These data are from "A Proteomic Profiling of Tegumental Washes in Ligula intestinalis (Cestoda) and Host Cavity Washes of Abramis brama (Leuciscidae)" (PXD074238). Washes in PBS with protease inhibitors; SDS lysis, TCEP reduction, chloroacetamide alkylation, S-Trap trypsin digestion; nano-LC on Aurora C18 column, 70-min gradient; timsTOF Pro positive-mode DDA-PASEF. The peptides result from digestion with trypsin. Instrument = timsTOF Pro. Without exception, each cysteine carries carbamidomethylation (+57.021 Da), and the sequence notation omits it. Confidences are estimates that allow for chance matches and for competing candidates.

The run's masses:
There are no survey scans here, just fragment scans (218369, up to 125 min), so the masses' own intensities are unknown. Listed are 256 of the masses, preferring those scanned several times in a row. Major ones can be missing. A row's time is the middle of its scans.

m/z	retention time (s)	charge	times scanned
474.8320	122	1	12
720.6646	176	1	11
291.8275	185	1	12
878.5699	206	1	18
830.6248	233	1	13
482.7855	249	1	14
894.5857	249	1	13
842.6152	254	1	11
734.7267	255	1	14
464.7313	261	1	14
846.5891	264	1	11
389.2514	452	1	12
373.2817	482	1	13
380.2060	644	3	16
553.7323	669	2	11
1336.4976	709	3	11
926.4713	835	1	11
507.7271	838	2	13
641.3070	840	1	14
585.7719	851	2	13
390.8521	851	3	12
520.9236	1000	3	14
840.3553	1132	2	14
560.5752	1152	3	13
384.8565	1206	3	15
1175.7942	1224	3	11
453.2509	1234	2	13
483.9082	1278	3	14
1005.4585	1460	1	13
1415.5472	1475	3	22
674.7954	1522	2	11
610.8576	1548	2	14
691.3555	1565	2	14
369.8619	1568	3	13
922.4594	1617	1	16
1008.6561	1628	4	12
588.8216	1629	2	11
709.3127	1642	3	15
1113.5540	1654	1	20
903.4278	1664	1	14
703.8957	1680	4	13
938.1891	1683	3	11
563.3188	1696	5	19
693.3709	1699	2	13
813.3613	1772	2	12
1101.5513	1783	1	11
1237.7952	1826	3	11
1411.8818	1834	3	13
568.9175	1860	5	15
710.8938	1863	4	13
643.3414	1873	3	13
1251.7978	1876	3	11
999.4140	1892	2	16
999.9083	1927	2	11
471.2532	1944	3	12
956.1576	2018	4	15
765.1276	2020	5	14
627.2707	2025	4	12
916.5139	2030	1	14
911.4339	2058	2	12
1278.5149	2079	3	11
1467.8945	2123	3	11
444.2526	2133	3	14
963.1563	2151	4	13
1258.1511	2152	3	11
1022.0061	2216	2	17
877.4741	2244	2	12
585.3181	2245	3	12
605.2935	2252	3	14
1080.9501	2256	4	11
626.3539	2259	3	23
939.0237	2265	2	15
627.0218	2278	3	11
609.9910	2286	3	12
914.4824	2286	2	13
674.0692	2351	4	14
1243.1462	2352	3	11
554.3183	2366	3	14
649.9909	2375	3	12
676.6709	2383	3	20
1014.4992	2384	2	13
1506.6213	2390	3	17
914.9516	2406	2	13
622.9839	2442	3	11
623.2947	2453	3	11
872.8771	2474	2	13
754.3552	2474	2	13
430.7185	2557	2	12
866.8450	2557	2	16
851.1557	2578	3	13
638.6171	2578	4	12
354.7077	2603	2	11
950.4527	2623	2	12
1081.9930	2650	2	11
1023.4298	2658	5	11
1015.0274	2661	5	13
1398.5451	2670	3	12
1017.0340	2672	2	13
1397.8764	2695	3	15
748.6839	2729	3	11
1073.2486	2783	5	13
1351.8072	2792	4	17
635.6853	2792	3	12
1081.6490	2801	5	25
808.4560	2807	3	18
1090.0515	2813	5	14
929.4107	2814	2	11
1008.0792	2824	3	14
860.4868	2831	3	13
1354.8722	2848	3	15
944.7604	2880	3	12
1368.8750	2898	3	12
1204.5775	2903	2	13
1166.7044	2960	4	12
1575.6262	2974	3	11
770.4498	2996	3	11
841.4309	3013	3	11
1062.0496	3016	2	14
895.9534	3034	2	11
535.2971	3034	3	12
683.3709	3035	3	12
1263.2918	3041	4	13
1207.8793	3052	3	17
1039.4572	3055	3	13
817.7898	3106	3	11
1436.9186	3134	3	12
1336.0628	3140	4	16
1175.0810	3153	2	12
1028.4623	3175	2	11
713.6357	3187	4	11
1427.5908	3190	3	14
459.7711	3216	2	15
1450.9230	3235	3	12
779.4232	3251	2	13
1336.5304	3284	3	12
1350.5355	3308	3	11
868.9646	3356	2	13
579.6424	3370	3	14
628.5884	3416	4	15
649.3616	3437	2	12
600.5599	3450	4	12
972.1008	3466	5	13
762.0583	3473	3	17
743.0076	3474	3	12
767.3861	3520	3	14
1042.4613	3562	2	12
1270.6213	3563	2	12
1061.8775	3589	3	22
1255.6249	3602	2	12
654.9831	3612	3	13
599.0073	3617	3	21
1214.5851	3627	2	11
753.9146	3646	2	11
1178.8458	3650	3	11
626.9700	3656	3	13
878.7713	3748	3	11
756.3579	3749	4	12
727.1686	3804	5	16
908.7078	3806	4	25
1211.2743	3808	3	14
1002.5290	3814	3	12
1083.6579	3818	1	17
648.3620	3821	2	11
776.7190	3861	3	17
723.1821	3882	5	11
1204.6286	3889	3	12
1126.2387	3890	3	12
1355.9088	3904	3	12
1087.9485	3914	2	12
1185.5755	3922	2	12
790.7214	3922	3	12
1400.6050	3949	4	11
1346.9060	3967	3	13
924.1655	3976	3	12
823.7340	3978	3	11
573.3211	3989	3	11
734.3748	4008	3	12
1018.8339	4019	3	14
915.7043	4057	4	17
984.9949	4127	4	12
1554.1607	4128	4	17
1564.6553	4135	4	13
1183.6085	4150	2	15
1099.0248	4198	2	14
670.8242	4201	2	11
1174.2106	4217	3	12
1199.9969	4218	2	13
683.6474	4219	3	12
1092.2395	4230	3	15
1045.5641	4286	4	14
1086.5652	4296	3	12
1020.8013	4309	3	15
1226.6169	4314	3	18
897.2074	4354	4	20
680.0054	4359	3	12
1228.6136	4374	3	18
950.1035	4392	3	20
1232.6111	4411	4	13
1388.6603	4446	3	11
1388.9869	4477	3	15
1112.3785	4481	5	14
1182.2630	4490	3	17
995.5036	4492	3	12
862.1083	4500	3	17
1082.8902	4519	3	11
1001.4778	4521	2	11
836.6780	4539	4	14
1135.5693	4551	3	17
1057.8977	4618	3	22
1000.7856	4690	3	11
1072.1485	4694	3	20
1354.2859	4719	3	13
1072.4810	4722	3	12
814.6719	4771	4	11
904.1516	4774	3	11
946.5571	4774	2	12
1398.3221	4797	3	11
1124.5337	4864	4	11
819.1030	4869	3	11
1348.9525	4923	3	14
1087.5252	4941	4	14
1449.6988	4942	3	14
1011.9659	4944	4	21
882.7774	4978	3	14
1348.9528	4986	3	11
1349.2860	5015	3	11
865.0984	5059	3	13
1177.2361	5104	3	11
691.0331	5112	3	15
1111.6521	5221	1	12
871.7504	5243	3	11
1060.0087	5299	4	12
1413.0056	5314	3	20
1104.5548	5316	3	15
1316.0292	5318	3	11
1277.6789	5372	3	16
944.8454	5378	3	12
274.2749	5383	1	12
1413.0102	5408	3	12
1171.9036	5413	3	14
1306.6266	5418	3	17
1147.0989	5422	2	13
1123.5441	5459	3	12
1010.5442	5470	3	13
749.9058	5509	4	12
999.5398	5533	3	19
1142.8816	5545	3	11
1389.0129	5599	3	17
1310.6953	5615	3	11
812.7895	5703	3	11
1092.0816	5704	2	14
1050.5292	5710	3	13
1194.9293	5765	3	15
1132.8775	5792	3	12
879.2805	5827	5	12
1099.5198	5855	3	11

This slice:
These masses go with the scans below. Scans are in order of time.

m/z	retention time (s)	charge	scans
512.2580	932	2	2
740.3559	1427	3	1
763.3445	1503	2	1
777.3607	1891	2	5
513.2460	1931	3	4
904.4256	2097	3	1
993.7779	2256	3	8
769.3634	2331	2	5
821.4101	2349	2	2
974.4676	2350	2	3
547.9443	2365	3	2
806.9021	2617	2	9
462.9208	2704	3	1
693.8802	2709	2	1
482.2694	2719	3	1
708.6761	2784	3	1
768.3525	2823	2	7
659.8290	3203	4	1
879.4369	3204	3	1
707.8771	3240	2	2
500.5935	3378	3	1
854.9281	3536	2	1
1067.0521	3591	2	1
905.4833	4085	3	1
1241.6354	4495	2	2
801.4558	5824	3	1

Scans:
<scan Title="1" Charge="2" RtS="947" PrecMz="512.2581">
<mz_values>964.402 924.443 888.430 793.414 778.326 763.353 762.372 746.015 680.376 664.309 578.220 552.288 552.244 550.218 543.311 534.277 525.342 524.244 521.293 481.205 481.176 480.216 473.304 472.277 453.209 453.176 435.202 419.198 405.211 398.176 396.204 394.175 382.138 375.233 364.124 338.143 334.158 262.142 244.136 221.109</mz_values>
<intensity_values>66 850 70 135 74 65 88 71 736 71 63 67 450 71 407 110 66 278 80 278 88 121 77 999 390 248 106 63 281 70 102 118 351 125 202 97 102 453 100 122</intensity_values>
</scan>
Matched peaks: 262.142: y2, 472.277: y4, 543.311: y5, 680.376: y6, 405.211: y7++, 924.443: y8, 481.205: b4, 552.244: b5, 762.372: b7, 396.204: y7-H2O++, 453.209: a4, 524.244: a5, 364.124: int. DEH-H2O, 382.138: int. DEH, 435.202: int. EHAP, 453.176: int. DEHA
Possible peptides:
1. VDEHAPLDK, probability 0.99

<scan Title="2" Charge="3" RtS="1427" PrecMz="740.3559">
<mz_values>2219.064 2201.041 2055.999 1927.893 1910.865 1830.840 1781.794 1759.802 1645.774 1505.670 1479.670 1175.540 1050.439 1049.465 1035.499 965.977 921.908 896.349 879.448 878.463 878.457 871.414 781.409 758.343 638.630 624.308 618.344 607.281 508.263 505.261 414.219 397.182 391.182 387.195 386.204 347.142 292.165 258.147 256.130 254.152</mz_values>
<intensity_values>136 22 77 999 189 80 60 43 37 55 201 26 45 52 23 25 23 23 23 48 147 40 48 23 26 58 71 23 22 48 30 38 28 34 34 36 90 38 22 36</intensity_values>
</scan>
Matched peaks: none made
Possible peptides: unidentified

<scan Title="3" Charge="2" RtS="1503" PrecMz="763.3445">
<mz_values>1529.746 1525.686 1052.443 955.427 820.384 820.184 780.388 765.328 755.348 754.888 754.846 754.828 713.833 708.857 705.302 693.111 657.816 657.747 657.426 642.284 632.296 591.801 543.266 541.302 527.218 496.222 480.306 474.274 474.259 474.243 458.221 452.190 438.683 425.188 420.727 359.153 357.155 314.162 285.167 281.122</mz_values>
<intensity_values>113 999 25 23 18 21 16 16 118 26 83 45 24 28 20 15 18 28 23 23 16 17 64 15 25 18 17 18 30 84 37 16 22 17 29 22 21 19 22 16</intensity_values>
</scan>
Matched peaks: 425.188: y3, 705.302: y12-NH3++, 642.284: b6-H2O, 754.828: parent-NH3++, 1525.686: parent
Possible peptides:
1. VDQDTTVQVDM(+15.99)MK, probability 0.15
2. VDQDTTVQVDMM(+15.99)K, probability 0.15
Localization is not certain.

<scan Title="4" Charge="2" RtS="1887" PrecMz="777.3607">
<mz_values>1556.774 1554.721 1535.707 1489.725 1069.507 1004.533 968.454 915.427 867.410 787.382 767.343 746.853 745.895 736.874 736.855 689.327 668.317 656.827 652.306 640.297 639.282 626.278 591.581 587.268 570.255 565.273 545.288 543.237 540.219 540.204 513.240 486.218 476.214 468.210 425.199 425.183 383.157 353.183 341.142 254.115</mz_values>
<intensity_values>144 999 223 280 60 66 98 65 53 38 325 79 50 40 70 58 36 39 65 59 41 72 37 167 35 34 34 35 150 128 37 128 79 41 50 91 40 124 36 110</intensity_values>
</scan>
Matched peaks: none made
Possible peptides: no reliable match

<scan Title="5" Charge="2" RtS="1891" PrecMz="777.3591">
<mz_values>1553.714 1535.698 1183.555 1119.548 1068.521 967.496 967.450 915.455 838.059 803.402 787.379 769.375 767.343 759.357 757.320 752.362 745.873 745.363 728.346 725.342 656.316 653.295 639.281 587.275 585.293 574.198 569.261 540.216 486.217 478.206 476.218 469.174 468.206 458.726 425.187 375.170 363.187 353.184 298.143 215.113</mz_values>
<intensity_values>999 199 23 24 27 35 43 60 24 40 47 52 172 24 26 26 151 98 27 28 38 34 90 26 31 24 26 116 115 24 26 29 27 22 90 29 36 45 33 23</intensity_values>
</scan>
Matched peaks: none made
Possible peptides: no reliable match

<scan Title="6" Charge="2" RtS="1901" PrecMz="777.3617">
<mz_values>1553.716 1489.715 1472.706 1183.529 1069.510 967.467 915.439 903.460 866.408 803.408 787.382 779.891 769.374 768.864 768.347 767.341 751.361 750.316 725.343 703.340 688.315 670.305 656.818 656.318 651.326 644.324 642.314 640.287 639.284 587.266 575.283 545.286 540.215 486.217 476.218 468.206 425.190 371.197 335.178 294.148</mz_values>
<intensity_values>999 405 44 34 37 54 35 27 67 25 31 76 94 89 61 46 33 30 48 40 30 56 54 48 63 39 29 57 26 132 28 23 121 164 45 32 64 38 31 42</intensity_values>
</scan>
Matched peaks: none made
Possible peptides: no peptide assigned

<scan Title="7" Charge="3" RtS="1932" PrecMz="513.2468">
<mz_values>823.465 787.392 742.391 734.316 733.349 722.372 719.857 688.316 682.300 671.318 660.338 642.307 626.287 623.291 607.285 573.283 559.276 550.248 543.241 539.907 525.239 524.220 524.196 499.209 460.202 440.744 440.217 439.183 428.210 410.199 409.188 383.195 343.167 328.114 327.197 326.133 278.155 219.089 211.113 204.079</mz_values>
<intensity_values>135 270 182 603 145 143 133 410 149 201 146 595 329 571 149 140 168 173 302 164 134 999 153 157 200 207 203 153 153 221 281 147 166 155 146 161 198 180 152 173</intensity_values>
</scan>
Matched peaks: none made
Possible peptides: none found

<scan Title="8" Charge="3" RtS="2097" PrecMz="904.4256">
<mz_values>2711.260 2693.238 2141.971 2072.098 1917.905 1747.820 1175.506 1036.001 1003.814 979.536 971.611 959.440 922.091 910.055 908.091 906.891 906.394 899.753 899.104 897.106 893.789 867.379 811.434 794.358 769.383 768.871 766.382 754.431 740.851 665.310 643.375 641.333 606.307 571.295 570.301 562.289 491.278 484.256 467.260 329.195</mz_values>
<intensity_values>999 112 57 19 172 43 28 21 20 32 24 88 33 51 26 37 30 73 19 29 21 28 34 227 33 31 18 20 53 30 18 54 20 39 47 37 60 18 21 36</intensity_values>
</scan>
Matched peaks: 329.195: y3, 570.301: y6, 641.333: y7, 754.431: y8, 811.434: y9, 979.536: y11, 562.289: y13++, 768.871: y18++, 1747.820: y20, 1917.905: y22, 959.440: y22++, 606.307: b6, 794.358: b8, 1175.506: b12, 665.310: b14++, 2141.971: b24, 906.394: b20-H2O++, 906.891: b20-NH3++, 2711.260: parent, 467.260: int. PAGIAG
Possible peptides:
1. GHP(+15.99)GLQGMP(+15.99)GPNGPSGDSGPAGIAGPSGPR, probability 0.35

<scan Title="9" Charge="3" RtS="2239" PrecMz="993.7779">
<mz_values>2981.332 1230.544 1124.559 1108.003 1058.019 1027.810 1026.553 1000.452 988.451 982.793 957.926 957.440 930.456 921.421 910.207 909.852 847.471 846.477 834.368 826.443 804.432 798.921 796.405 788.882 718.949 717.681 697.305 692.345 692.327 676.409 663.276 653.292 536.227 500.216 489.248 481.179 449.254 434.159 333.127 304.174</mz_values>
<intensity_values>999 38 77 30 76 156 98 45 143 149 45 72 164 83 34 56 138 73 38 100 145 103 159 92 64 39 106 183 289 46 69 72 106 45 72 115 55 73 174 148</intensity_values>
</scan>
Matched peaks: none made
Possible peptides: no peptide assigned

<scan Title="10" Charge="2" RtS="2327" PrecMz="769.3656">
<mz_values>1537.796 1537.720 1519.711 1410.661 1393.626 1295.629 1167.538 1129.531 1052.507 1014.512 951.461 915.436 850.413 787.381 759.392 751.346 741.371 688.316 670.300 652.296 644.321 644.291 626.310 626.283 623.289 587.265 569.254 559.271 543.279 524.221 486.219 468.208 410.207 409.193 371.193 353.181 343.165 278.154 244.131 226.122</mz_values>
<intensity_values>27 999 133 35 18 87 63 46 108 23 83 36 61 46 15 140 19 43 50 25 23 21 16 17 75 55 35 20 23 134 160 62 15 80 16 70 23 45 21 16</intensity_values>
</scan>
Matched peaks: none made
Possible peptides: unassigned

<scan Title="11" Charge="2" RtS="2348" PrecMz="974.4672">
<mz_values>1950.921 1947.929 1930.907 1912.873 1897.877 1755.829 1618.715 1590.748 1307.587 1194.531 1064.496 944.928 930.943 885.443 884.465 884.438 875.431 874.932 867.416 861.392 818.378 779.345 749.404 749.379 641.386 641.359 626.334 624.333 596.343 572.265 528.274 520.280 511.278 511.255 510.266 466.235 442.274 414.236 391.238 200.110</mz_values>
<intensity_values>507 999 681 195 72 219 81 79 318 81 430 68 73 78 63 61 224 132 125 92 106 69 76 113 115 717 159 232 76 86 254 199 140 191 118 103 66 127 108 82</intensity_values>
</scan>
Matched peaks: none made
Possible peptides: unidentified

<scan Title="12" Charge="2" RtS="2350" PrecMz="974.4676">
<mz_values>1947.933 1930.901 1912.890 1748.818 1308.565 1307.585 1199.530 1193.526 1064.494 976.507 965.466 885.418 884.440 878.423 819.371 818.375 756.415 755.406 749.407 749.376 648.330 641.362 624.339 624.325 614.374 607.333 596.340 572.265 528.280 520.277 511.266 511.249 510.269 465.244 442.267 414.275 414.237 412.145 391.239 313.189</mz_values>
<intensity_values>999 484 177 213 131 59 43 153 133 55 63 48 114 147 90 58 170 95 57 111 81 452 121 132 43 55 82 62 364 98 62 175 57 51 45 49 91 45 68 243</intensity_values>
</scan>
Matched peaks: none made
Possible peptides: unidentified

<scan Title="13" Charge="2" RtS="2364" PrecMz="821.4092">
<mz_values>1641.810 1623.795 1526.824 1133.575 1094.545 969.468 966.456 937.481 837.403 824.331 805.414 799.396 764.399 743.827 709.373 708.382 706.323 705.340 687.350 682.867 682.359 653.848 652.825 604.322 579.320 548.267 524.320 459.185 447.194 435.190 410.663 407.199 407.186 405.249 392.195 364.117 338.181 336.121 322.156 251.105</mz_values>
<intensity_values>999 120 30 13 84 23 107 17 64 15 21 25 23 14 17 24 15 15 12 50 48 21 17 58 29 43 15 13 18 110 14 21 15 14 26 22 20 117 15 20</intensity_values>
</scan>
Matched peaks: none made
Possible peptides: none found

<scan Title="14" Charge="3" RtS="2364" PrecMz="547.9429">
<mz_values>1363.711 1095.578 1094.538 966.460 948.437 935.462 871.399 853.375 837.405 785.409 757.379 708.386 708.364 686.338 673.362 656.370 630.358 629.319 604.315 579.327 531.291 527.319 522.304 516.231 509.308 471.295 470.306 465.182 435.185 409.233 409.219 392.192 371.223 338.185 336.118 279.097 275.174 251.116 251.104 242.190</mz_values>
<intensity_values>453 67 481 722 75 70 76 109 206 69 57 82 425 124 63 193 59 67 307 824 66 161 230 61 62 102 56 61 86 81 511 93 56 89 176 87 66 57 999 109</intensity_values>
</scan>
Matched peaks: none made
Possible peptides: no reliable match

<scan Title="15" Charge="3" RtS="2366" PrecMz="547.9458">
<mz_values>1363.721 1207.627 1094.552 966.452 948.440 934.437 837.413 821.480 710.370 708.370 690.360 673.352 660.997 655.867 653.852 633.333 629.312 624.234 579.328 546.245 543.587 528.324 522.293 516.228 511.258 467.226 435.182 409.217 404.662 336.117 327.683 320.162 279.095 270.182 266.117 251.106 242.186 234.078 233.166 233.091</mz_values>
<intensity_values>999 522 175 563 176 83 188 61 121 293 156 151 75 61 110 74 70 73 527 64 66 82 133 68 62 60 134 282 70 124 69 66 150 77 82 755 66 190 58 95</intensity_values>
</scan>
Matched peaks: none made
Possible peptides: no reliable match

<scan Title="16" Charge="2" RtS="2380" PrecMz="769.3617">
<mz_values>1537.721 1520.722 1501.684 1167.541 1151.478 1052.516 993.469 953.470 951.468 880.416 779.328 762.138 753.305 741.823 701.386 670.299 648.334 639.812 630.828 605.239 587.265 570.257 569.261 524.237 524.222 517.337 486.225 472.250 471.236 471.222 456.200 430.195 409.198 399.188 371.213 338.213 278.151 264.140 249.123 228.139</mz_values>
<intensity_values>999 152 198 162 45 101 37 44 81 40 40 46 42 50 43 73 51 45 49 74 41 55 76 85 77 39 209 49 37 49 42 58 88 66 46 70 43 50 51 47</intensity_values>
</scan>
Matched peaks: none made
Possible peptides: none found

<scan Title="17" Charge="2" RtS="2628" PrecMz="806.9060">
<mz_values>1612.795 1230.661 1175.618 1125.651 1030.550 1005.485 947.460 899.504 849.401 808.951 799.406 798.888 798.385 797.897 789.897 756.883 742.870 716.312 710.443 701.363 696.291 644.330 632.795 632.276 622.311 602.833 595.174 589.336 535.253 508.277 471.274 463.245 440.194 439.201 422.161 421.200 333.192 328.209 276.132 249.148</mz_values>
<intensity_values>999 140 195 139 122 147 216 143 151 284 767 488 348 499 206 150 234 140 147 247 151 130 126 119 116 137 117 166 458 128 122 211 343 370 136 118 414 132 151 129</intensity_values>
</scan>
Matched peaks: 333.192: y2, 742.870: y11++, 276.132: b2, 439.201: b3, 701.363: y5-H2O, 535.253: b4-NH3, 1005.485: b8-NH3, 797.897: parent-H2O++, 798.385: parent-NH3++, 1612.795: parent, 798.888: parent-NH3++ isotope
Possible peptides:
1. QFYINVEKEEWK, probability 0.90

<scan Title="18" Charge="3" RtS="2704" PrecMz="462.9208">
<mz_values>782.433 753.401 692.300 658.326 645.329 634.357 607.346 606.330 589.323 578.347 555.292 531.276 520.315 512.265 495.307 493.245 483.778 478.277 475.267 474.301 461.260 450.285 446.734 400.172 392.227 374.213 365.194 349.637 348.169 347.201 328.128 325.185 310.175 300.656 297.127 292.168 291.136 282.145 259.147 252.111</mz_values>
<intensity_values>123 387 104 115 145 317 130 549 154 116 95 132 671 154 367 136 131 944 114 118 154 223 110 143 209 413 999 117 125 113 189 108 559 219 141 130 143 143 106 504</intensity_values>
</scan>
Matched peaks: 310.175: y2, 520.315: y4, 634.357: y5, 252.111: b2, 365.194: b3, 478.277: b4, 606.330: b5, 753.401: b6, 292.168: y2-H2O, 446.734: y7-NH3++, 348.169: b3-NH3, 450.285: a4, 325.185: int. NPL
Possible peptides:
1. NHLIQFNPLYK, probability 0.99

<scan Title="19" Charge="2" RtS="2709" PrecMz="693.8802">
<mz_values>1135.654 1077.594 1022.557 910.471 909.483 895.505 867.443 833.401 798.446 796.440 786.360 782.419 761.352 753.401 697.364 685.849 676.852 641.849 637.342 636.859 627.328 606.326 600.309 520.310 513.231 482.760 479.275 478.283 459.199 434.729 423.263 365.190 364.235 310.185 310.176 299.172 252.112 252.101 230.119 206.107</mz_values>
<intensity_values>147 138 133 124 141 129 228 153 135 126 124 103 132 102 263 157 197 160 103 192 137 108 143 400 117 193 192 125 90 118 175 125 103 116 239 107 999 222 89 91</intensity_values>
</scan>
The same neutral mass as scan 18, in a different charge state and at about the same time. Recurring here: that scan's b2, b3, b4, b5, b6, y2 and y4.
Matched peaks: 310.176: y2, 423.263: y3, 520.310: y4, 909.483: y7, 1022.557: y8, 1135.654: y9, 636.859: y10++, 252.112: b2, 365.190: b3, 478.283: b4, 606.326: b5, 753.401: b6, 867.443: b7, 482.760: b8++, 1077.594: b9, 364.235: int. HLI
Possible peptides:
1. NHLIQFNPLYK, probability 0.99

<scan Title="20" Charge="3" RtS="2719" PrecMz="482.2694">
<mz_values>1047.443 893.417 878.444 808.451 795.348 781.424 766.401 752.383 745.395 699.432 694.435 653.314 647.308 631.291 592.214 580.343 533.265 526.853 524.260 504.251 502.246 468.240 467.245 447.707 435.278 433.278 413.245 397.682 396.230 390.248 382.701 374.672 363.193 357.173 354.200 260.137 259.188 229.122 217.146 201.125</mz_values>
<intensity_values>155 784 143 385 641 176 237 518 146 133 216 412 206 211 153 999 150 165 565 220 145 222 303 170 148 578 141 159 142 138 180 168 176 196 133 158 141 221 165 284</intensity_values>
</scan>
Matched peaks: 433.278: y4, 217.146: y4++, 580.343: y5, 808.451: y7, 467.245: b4, 524.260: b5, 752.383: b7
Possible peptides:
1. VHMVGIDIFTGKK, probability 0.99

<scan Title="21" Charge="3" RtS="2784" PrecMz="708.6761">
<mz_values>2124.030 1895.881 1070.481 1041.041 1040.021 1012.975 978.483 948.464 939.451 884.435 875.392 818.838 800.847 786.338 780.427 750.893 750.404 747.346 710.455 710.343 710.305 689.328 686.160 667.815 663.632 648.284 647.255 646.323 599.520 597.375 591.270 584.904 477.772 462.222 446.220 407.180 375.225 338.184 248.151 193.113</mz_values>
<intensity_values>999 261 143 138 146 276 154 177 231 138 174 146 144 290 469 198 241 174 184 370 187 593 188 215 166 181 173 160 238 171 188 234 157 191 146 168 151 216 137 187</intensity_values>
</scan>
Matched peaks: 597.375: y5, 710.455: y6, 477.772: y8++, 689.328: y11++, 1895.881: y16, 948.464: y16++, 1012.975: y17++, 747.346: b7, 939.451: y16-H2O++, 338.184: int. IHS
Possible peptides:
1. VEESSSKEMYEDIHSLIK, probability 0.90

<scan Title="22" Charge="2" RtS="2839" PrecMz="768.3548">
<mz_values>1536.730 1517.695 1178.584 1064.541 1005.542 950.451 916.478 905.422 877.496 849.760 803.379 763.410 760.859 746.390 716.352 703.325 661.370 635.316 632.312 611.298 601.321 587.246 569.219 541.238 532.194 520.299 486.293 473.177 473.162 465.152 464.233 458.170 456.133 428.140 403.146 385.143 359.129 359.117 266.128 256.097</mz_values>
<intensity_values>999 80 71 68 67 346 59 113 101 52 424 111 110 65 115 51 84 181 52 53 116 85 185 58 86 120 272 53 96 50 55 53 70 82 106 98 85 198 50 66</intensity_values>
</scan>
Matched peaks: 486.293: y4, 601.321: y5, 716.352: y6, 803.379: y7, 950.451: y8, 359.117: b3, 473.162: b4, 456.133: b4-NH3, 569.219: b5-NH3
Possible peptides:
1. DDQNLFSDDPLEK, probability 0.90

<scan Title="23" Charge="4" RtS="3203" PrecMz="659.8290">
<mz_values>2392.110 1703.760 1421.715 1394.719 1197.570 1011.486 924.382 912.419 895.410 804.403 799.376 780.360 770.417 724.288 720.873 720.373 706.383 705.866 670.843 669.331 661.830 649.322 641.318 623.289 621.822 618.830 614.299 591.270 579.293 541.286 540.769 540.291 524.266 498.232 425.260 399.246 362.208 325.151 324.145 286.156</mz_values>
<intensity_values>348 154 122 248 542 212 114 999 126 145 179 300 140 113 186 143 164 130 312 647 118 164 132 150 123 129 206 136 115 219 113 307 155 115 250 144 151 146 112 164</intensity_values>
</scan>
Matched peaks: 425.260: y3, 540.291: y4, 669.331: y5, 912.419: y7, 1011.486: y8, 1197.570: y9, 540.769: b9++, 614.299: b10++, 670.843: b11++, 720.373: b12++, 780.360: y6-H2O, 591.270: b5-NH3, 661.830: b11-H2O++, 1421.715: b12-H2O, 804.403: b13-H2O++, 286.156: int. VW, 324.145: int. WH, 362.208: int. TFL, 720.873: b12++ isotope
Possible peptides:
1. GIWHNENKTFLVWVNEEDHLR, probability 0.90

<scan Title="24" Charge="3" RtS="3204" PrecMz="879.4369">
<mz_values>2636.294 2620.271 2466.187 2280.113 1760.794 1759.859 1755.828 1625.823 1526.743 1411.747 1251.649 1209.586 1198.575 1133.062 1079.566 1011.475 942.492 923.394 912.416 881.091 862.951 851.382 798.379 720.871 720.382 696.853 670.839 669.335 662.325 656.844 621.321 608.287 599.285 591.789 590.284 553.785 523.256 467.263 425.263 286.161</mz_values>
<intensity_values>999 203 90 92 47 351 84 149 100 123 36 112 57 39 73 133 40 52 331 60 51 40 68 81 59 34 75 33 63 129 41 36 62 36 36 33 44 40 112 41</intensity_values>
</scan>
The same neutral mass as scan 23, in a different charge state and at about the same time. The peaks in common include scan 23's b11++, b12++, y3, y5, y7 and y8.
Matched peaks: 425.263: y3, 669.335: y5, 798.379: y6, 912.416: y7, 1011.475: y8, 599.285: y9++, 2280.113: y18, 2466.187: y19, 608.287: b5, 851.382: b7, 670.839: b11++, 720.382: b12++, 1625.823: b13, 862.951: b14++, 523.256: y4-NH3, 696.853: y11-NH3++, 590.284: b5-H2O, 1209.586: b10-H2O, 662.325: b11-NH3++, 2636.294: parent
Possible peptides:
1. GIWHNENKTFLVWVNEEDHLR, probability 0.99

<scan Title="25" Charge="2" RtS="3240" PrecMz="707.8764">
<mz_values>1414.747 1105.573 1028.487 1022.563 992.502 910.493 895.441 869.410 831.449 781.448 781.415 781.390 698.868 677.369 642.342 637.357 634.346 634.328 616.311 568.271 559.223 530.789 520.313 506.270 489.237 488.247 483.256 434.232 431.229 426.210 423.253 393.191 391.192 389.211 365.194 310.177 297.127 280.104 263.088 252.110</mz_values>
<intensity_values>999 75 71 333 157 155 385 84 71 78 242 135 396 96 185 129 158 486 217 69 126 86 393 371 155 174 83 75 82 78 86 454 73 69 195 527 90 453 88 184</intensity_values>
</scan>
Relative to scan 19, this peptide measures about 27.99 Da heavier. The peaks in common include scan 19's y2, y3, y4 and y8. Shifted by that mass: scan 19's b2 to 280.104, b3 to 393.191, b4 to 506.270, b5 to 634.328, b6 to 781.390.
Matched peaks: 310.177: y2, 423.253: y3, 520.313: y4, 634.346: y5, 781.415: y6, 1022.563: y8, 280.104: b2, 393.191: b3, 506.270: b4, 634.328: b5, 781.390: b6, 895.441: b7, 992.502: b8, 1105.573: b9, 489.237: b4-NH3, 616.311: b5-H2O, 488.247: b8-NH3++, 252.110: a2, 365.194: a3, 698.868: parent-H2O++, 1414.747: parent
Possible peptides:
1. (+27.99)-NHLIQFNPLYK, probability 0.85

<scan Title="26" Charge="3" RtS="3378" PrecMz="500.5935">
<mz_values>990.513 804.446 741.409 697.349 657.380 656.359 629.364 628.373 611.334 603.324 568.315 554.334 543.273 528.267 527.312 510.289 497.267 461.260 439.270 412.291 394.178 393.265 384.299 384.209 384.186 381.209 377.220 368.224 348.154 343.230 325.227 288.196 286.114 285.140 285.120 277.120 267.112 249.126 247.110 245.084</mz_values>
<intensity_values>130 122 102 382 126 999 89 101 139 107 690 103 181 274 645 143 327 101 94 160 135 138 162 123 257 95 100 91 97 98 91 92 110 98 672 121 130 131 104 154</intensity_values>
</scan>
Matched peaks: 285.120: y2, 384.186: y3, 497.267: y4, 568.315: y5, 697.349: y6, 412.291: b4, 527.312: b5, 656.359: b6, 267.112: y2-H2O, 510.289: b5-NH3, 384.299: a4, 277.120: int. EF, 348.154: int. FEA
Possible peptides:
1. KIGIDEFEALVHE, probability 0.99

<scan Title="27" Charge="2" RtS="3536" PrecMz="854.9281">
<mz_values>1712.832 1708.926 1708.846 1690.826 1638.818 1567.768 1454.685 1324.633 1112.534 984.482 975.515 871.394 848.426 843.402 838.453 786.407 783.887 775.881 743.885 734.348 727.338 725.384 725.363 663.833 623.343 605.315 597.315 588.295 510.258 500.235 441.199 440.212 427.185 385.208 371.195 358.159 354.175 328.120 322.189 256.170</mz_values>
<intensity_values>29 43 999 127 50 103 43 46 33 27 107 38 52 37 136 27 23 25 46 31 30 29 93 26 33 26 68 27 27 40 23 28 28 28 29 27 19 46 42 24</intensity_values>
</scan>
Matched peaks: 322.189: y2, 597.315: y4, 725.363: y5, 838.453: y6, 975.515: y7, 605.315: y9++, 1324.633: y10, 727.338: y11++, 783.887: y12++, 256.170: b3, 385.208: b4, 500.235: b5, 734.348: b7, 871.394: b8, 984.482: b9, 1112.534: b10, 843.402: a8, 1708.846: parent, 358.159: int. LED
Possible peptides:
1. AALEDSFHLQQFFR, probability 0.99

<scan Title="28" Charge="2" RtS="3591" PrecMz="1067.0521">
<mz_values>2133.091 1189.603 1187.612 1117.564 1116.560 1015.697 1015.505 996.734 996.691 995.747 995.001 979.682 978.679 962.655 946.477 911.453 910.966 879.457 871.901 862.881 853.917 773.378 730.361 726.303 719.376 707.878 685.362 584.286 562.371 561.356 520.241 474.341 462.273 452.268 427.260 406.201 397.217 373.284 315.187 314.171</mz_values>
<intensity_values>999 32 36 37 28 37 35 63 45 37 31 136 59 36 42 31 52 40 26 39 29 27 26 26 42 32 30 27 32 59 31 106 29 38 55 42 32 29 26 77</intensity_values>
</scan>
Matched peaks: 373.284: y3, 561.356: y5, 1015.505: y9, 1116.560: y10, 1187.612: y11, 707.878: y13++, 853.917: y15++, 314.171: b3, 427.260: b4, 946.477: b8, 871.901: b16-H2O++, 2133.091: parent, 1117.564: y10 isotope
Possible peptides:
1. AIEIYEQVATHAMDSTLLK, probability 0.90

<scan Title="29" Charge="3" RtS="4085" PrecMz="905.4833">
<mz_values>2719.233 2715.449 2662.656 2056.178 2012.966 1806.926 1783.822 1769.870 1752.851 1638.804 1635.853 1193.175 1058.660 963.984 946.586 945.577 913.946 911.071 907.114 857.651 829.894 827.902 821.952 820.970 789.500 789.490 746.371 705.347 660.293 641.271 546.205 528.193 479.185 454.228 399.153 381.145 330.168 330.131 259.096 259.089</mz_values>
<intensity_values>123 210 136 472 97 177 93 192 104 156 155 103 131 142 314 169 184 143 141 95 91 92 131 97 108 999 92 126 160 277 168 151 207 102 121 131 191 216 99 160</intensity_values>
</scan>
Matched peaks: 789.490: y7, 945.577: y9, 1058.660: y10, 820.970: y15++, 2056.178: y19, 1193.175: y22++, 259.089: b2, 330.131: b3, 546.205: b5, 1769.870: b16, 913.946: b17++, 399.153: b4-H2O, 528.193: b5-H2O, 641.271: b6-H2O, 1638.804: b15-H2O, 1752.851: b16-NH3, 330.168: int. SEL, 454.228: int. PQLD
Possible peptides:
1. EEASELSSLKPQLDELGVPLYAVVK, probability 0.90

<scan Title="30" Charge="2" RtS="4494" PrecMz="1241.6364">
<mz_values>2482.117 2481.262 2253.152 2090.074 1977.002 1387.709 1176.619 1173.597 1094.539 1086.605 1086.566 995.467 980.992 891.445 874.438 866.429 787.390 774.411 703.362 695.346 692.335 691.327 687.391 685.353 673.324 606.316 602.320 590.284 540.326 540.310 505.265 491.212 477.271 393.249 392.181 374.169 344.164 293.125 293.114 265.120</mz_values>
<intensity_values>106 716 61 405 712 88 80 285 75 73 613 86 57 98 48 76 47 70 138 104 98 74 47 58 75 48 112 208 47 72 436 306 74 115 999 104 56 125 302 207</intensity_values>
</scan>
Matched peaks: 1977.002: y17, 2090.074: y18, 2253.152: y19, 392.181: b3, 505.265: b4, 602.320: b5, 703.362: b6, 1173.597: b10, 606.316: y5-NH3, 374.169: b3-H2O, 685.353: b6-H2O, 477.271: a4, 2481.262: parent
Possible peptides:
1. DLYLPTIEDIKDEANKFTIDK selected as M+1, probability 0.90

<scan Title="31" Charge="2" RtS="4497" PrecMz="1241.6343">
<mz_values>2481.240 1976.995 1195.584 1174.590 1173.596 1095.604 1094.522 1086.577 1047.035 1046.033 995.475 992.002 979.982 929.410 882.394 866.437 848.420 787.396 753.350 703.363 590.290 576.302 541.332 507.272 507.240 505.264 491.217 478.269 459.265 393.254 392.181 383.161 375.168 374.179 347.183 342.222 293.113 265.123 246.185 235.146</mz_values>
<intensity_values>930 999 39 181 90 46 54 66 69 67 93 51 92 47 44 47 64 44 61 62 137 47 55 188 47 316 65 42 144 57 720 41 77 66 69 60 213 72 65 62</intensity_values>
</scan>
Matched peaks: 1976.995: y17, 392.181: b3, 505.264: b4, 703.363: b6, 1173.596: b10, 1174.590: b10 isotope
Possible peptides:
1. DLYLPTIEDIKDEANKFTIDK selected as M+1, probability 0.55

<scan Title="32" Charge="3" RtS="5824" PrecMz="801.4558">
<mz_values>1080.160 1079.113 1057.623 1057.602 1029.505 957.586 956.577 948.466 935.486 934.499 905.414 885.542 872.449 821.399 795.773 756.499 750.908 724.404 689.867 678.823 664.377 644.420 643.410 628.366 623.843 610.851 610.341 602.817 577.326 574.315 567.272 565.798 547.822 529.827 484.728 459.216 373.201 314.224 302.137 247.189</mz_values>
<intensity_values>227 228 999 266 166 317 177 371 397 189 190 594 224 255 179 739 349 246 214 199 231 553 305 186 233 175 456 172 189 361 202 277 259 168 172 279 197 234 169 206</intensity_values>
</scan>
Matched peaks: 643.410: y6, 756.499: y7, 885.542: y8, 956.577: y9, 1057.623: y10, 821.399: b7, 934.499: b8, 574.315: b10++, 623.843: b11++, 1079.113: b20++, 565.798: b10-NH3++, 664.377: b12-H2O++, 750.908: b14-NH3++, 795.773: parent-NH3+++, 302.137: int. TAE
Possible peptides:
1. FKDDITTIVNVVTAEIGNILVK, probability 0.90

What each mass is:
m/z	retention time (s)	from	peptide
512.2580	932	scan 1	VDEHAPLDK
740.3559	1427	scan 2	unassigned
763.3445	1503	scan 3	VDQDTTVQVDM(+15.99)MK (only a guess)
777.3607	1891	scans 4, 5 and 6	unassigned
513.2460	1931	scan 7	unassigned
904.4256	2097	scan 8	GHP(+15.99)GLQGMP(+15.99)GPNGPSGDSGPAGIAGPSGPR (only a guess)
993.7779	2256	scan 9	unassigned
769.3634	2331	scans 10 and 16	unassigned
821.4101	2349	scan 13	unassigned
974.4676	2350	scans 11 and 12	unassigned
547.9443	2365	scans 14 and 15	unassigned
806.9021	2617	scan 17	QFYINVEKEEWK
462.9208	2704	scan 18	NHLIQFNPLYK
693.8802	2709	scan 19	NHLIQFNPLYK
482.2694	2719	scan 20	VHMVGIDIFTGKK
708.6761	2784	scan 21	VEESSSKEMYEDIHSLIK
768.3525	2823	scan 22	DDQNLFSDDPLEK
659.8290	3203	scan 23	GIWHNENKTFLVWVNEEDHLR
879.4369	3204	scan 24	GIWHNENKTFLVWVNEEDHLR
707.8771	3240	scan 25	(+27.99)-NHLIQFNPLYK
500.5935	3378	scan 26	KIGIDEFEALVHE
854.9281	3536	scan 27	AALEDSFHLQQFFR
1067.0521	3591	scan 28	AIEIYEQVATHAMDSTLLK
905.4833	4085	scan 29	EEASELSSLKPQLDELGVPLYAVVK
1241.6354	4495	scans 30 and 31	DLYLPTIEDIKDEANKFTIDK selected as M+1
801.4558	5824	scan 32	FKDDITTIVNVVTAEIGNILVK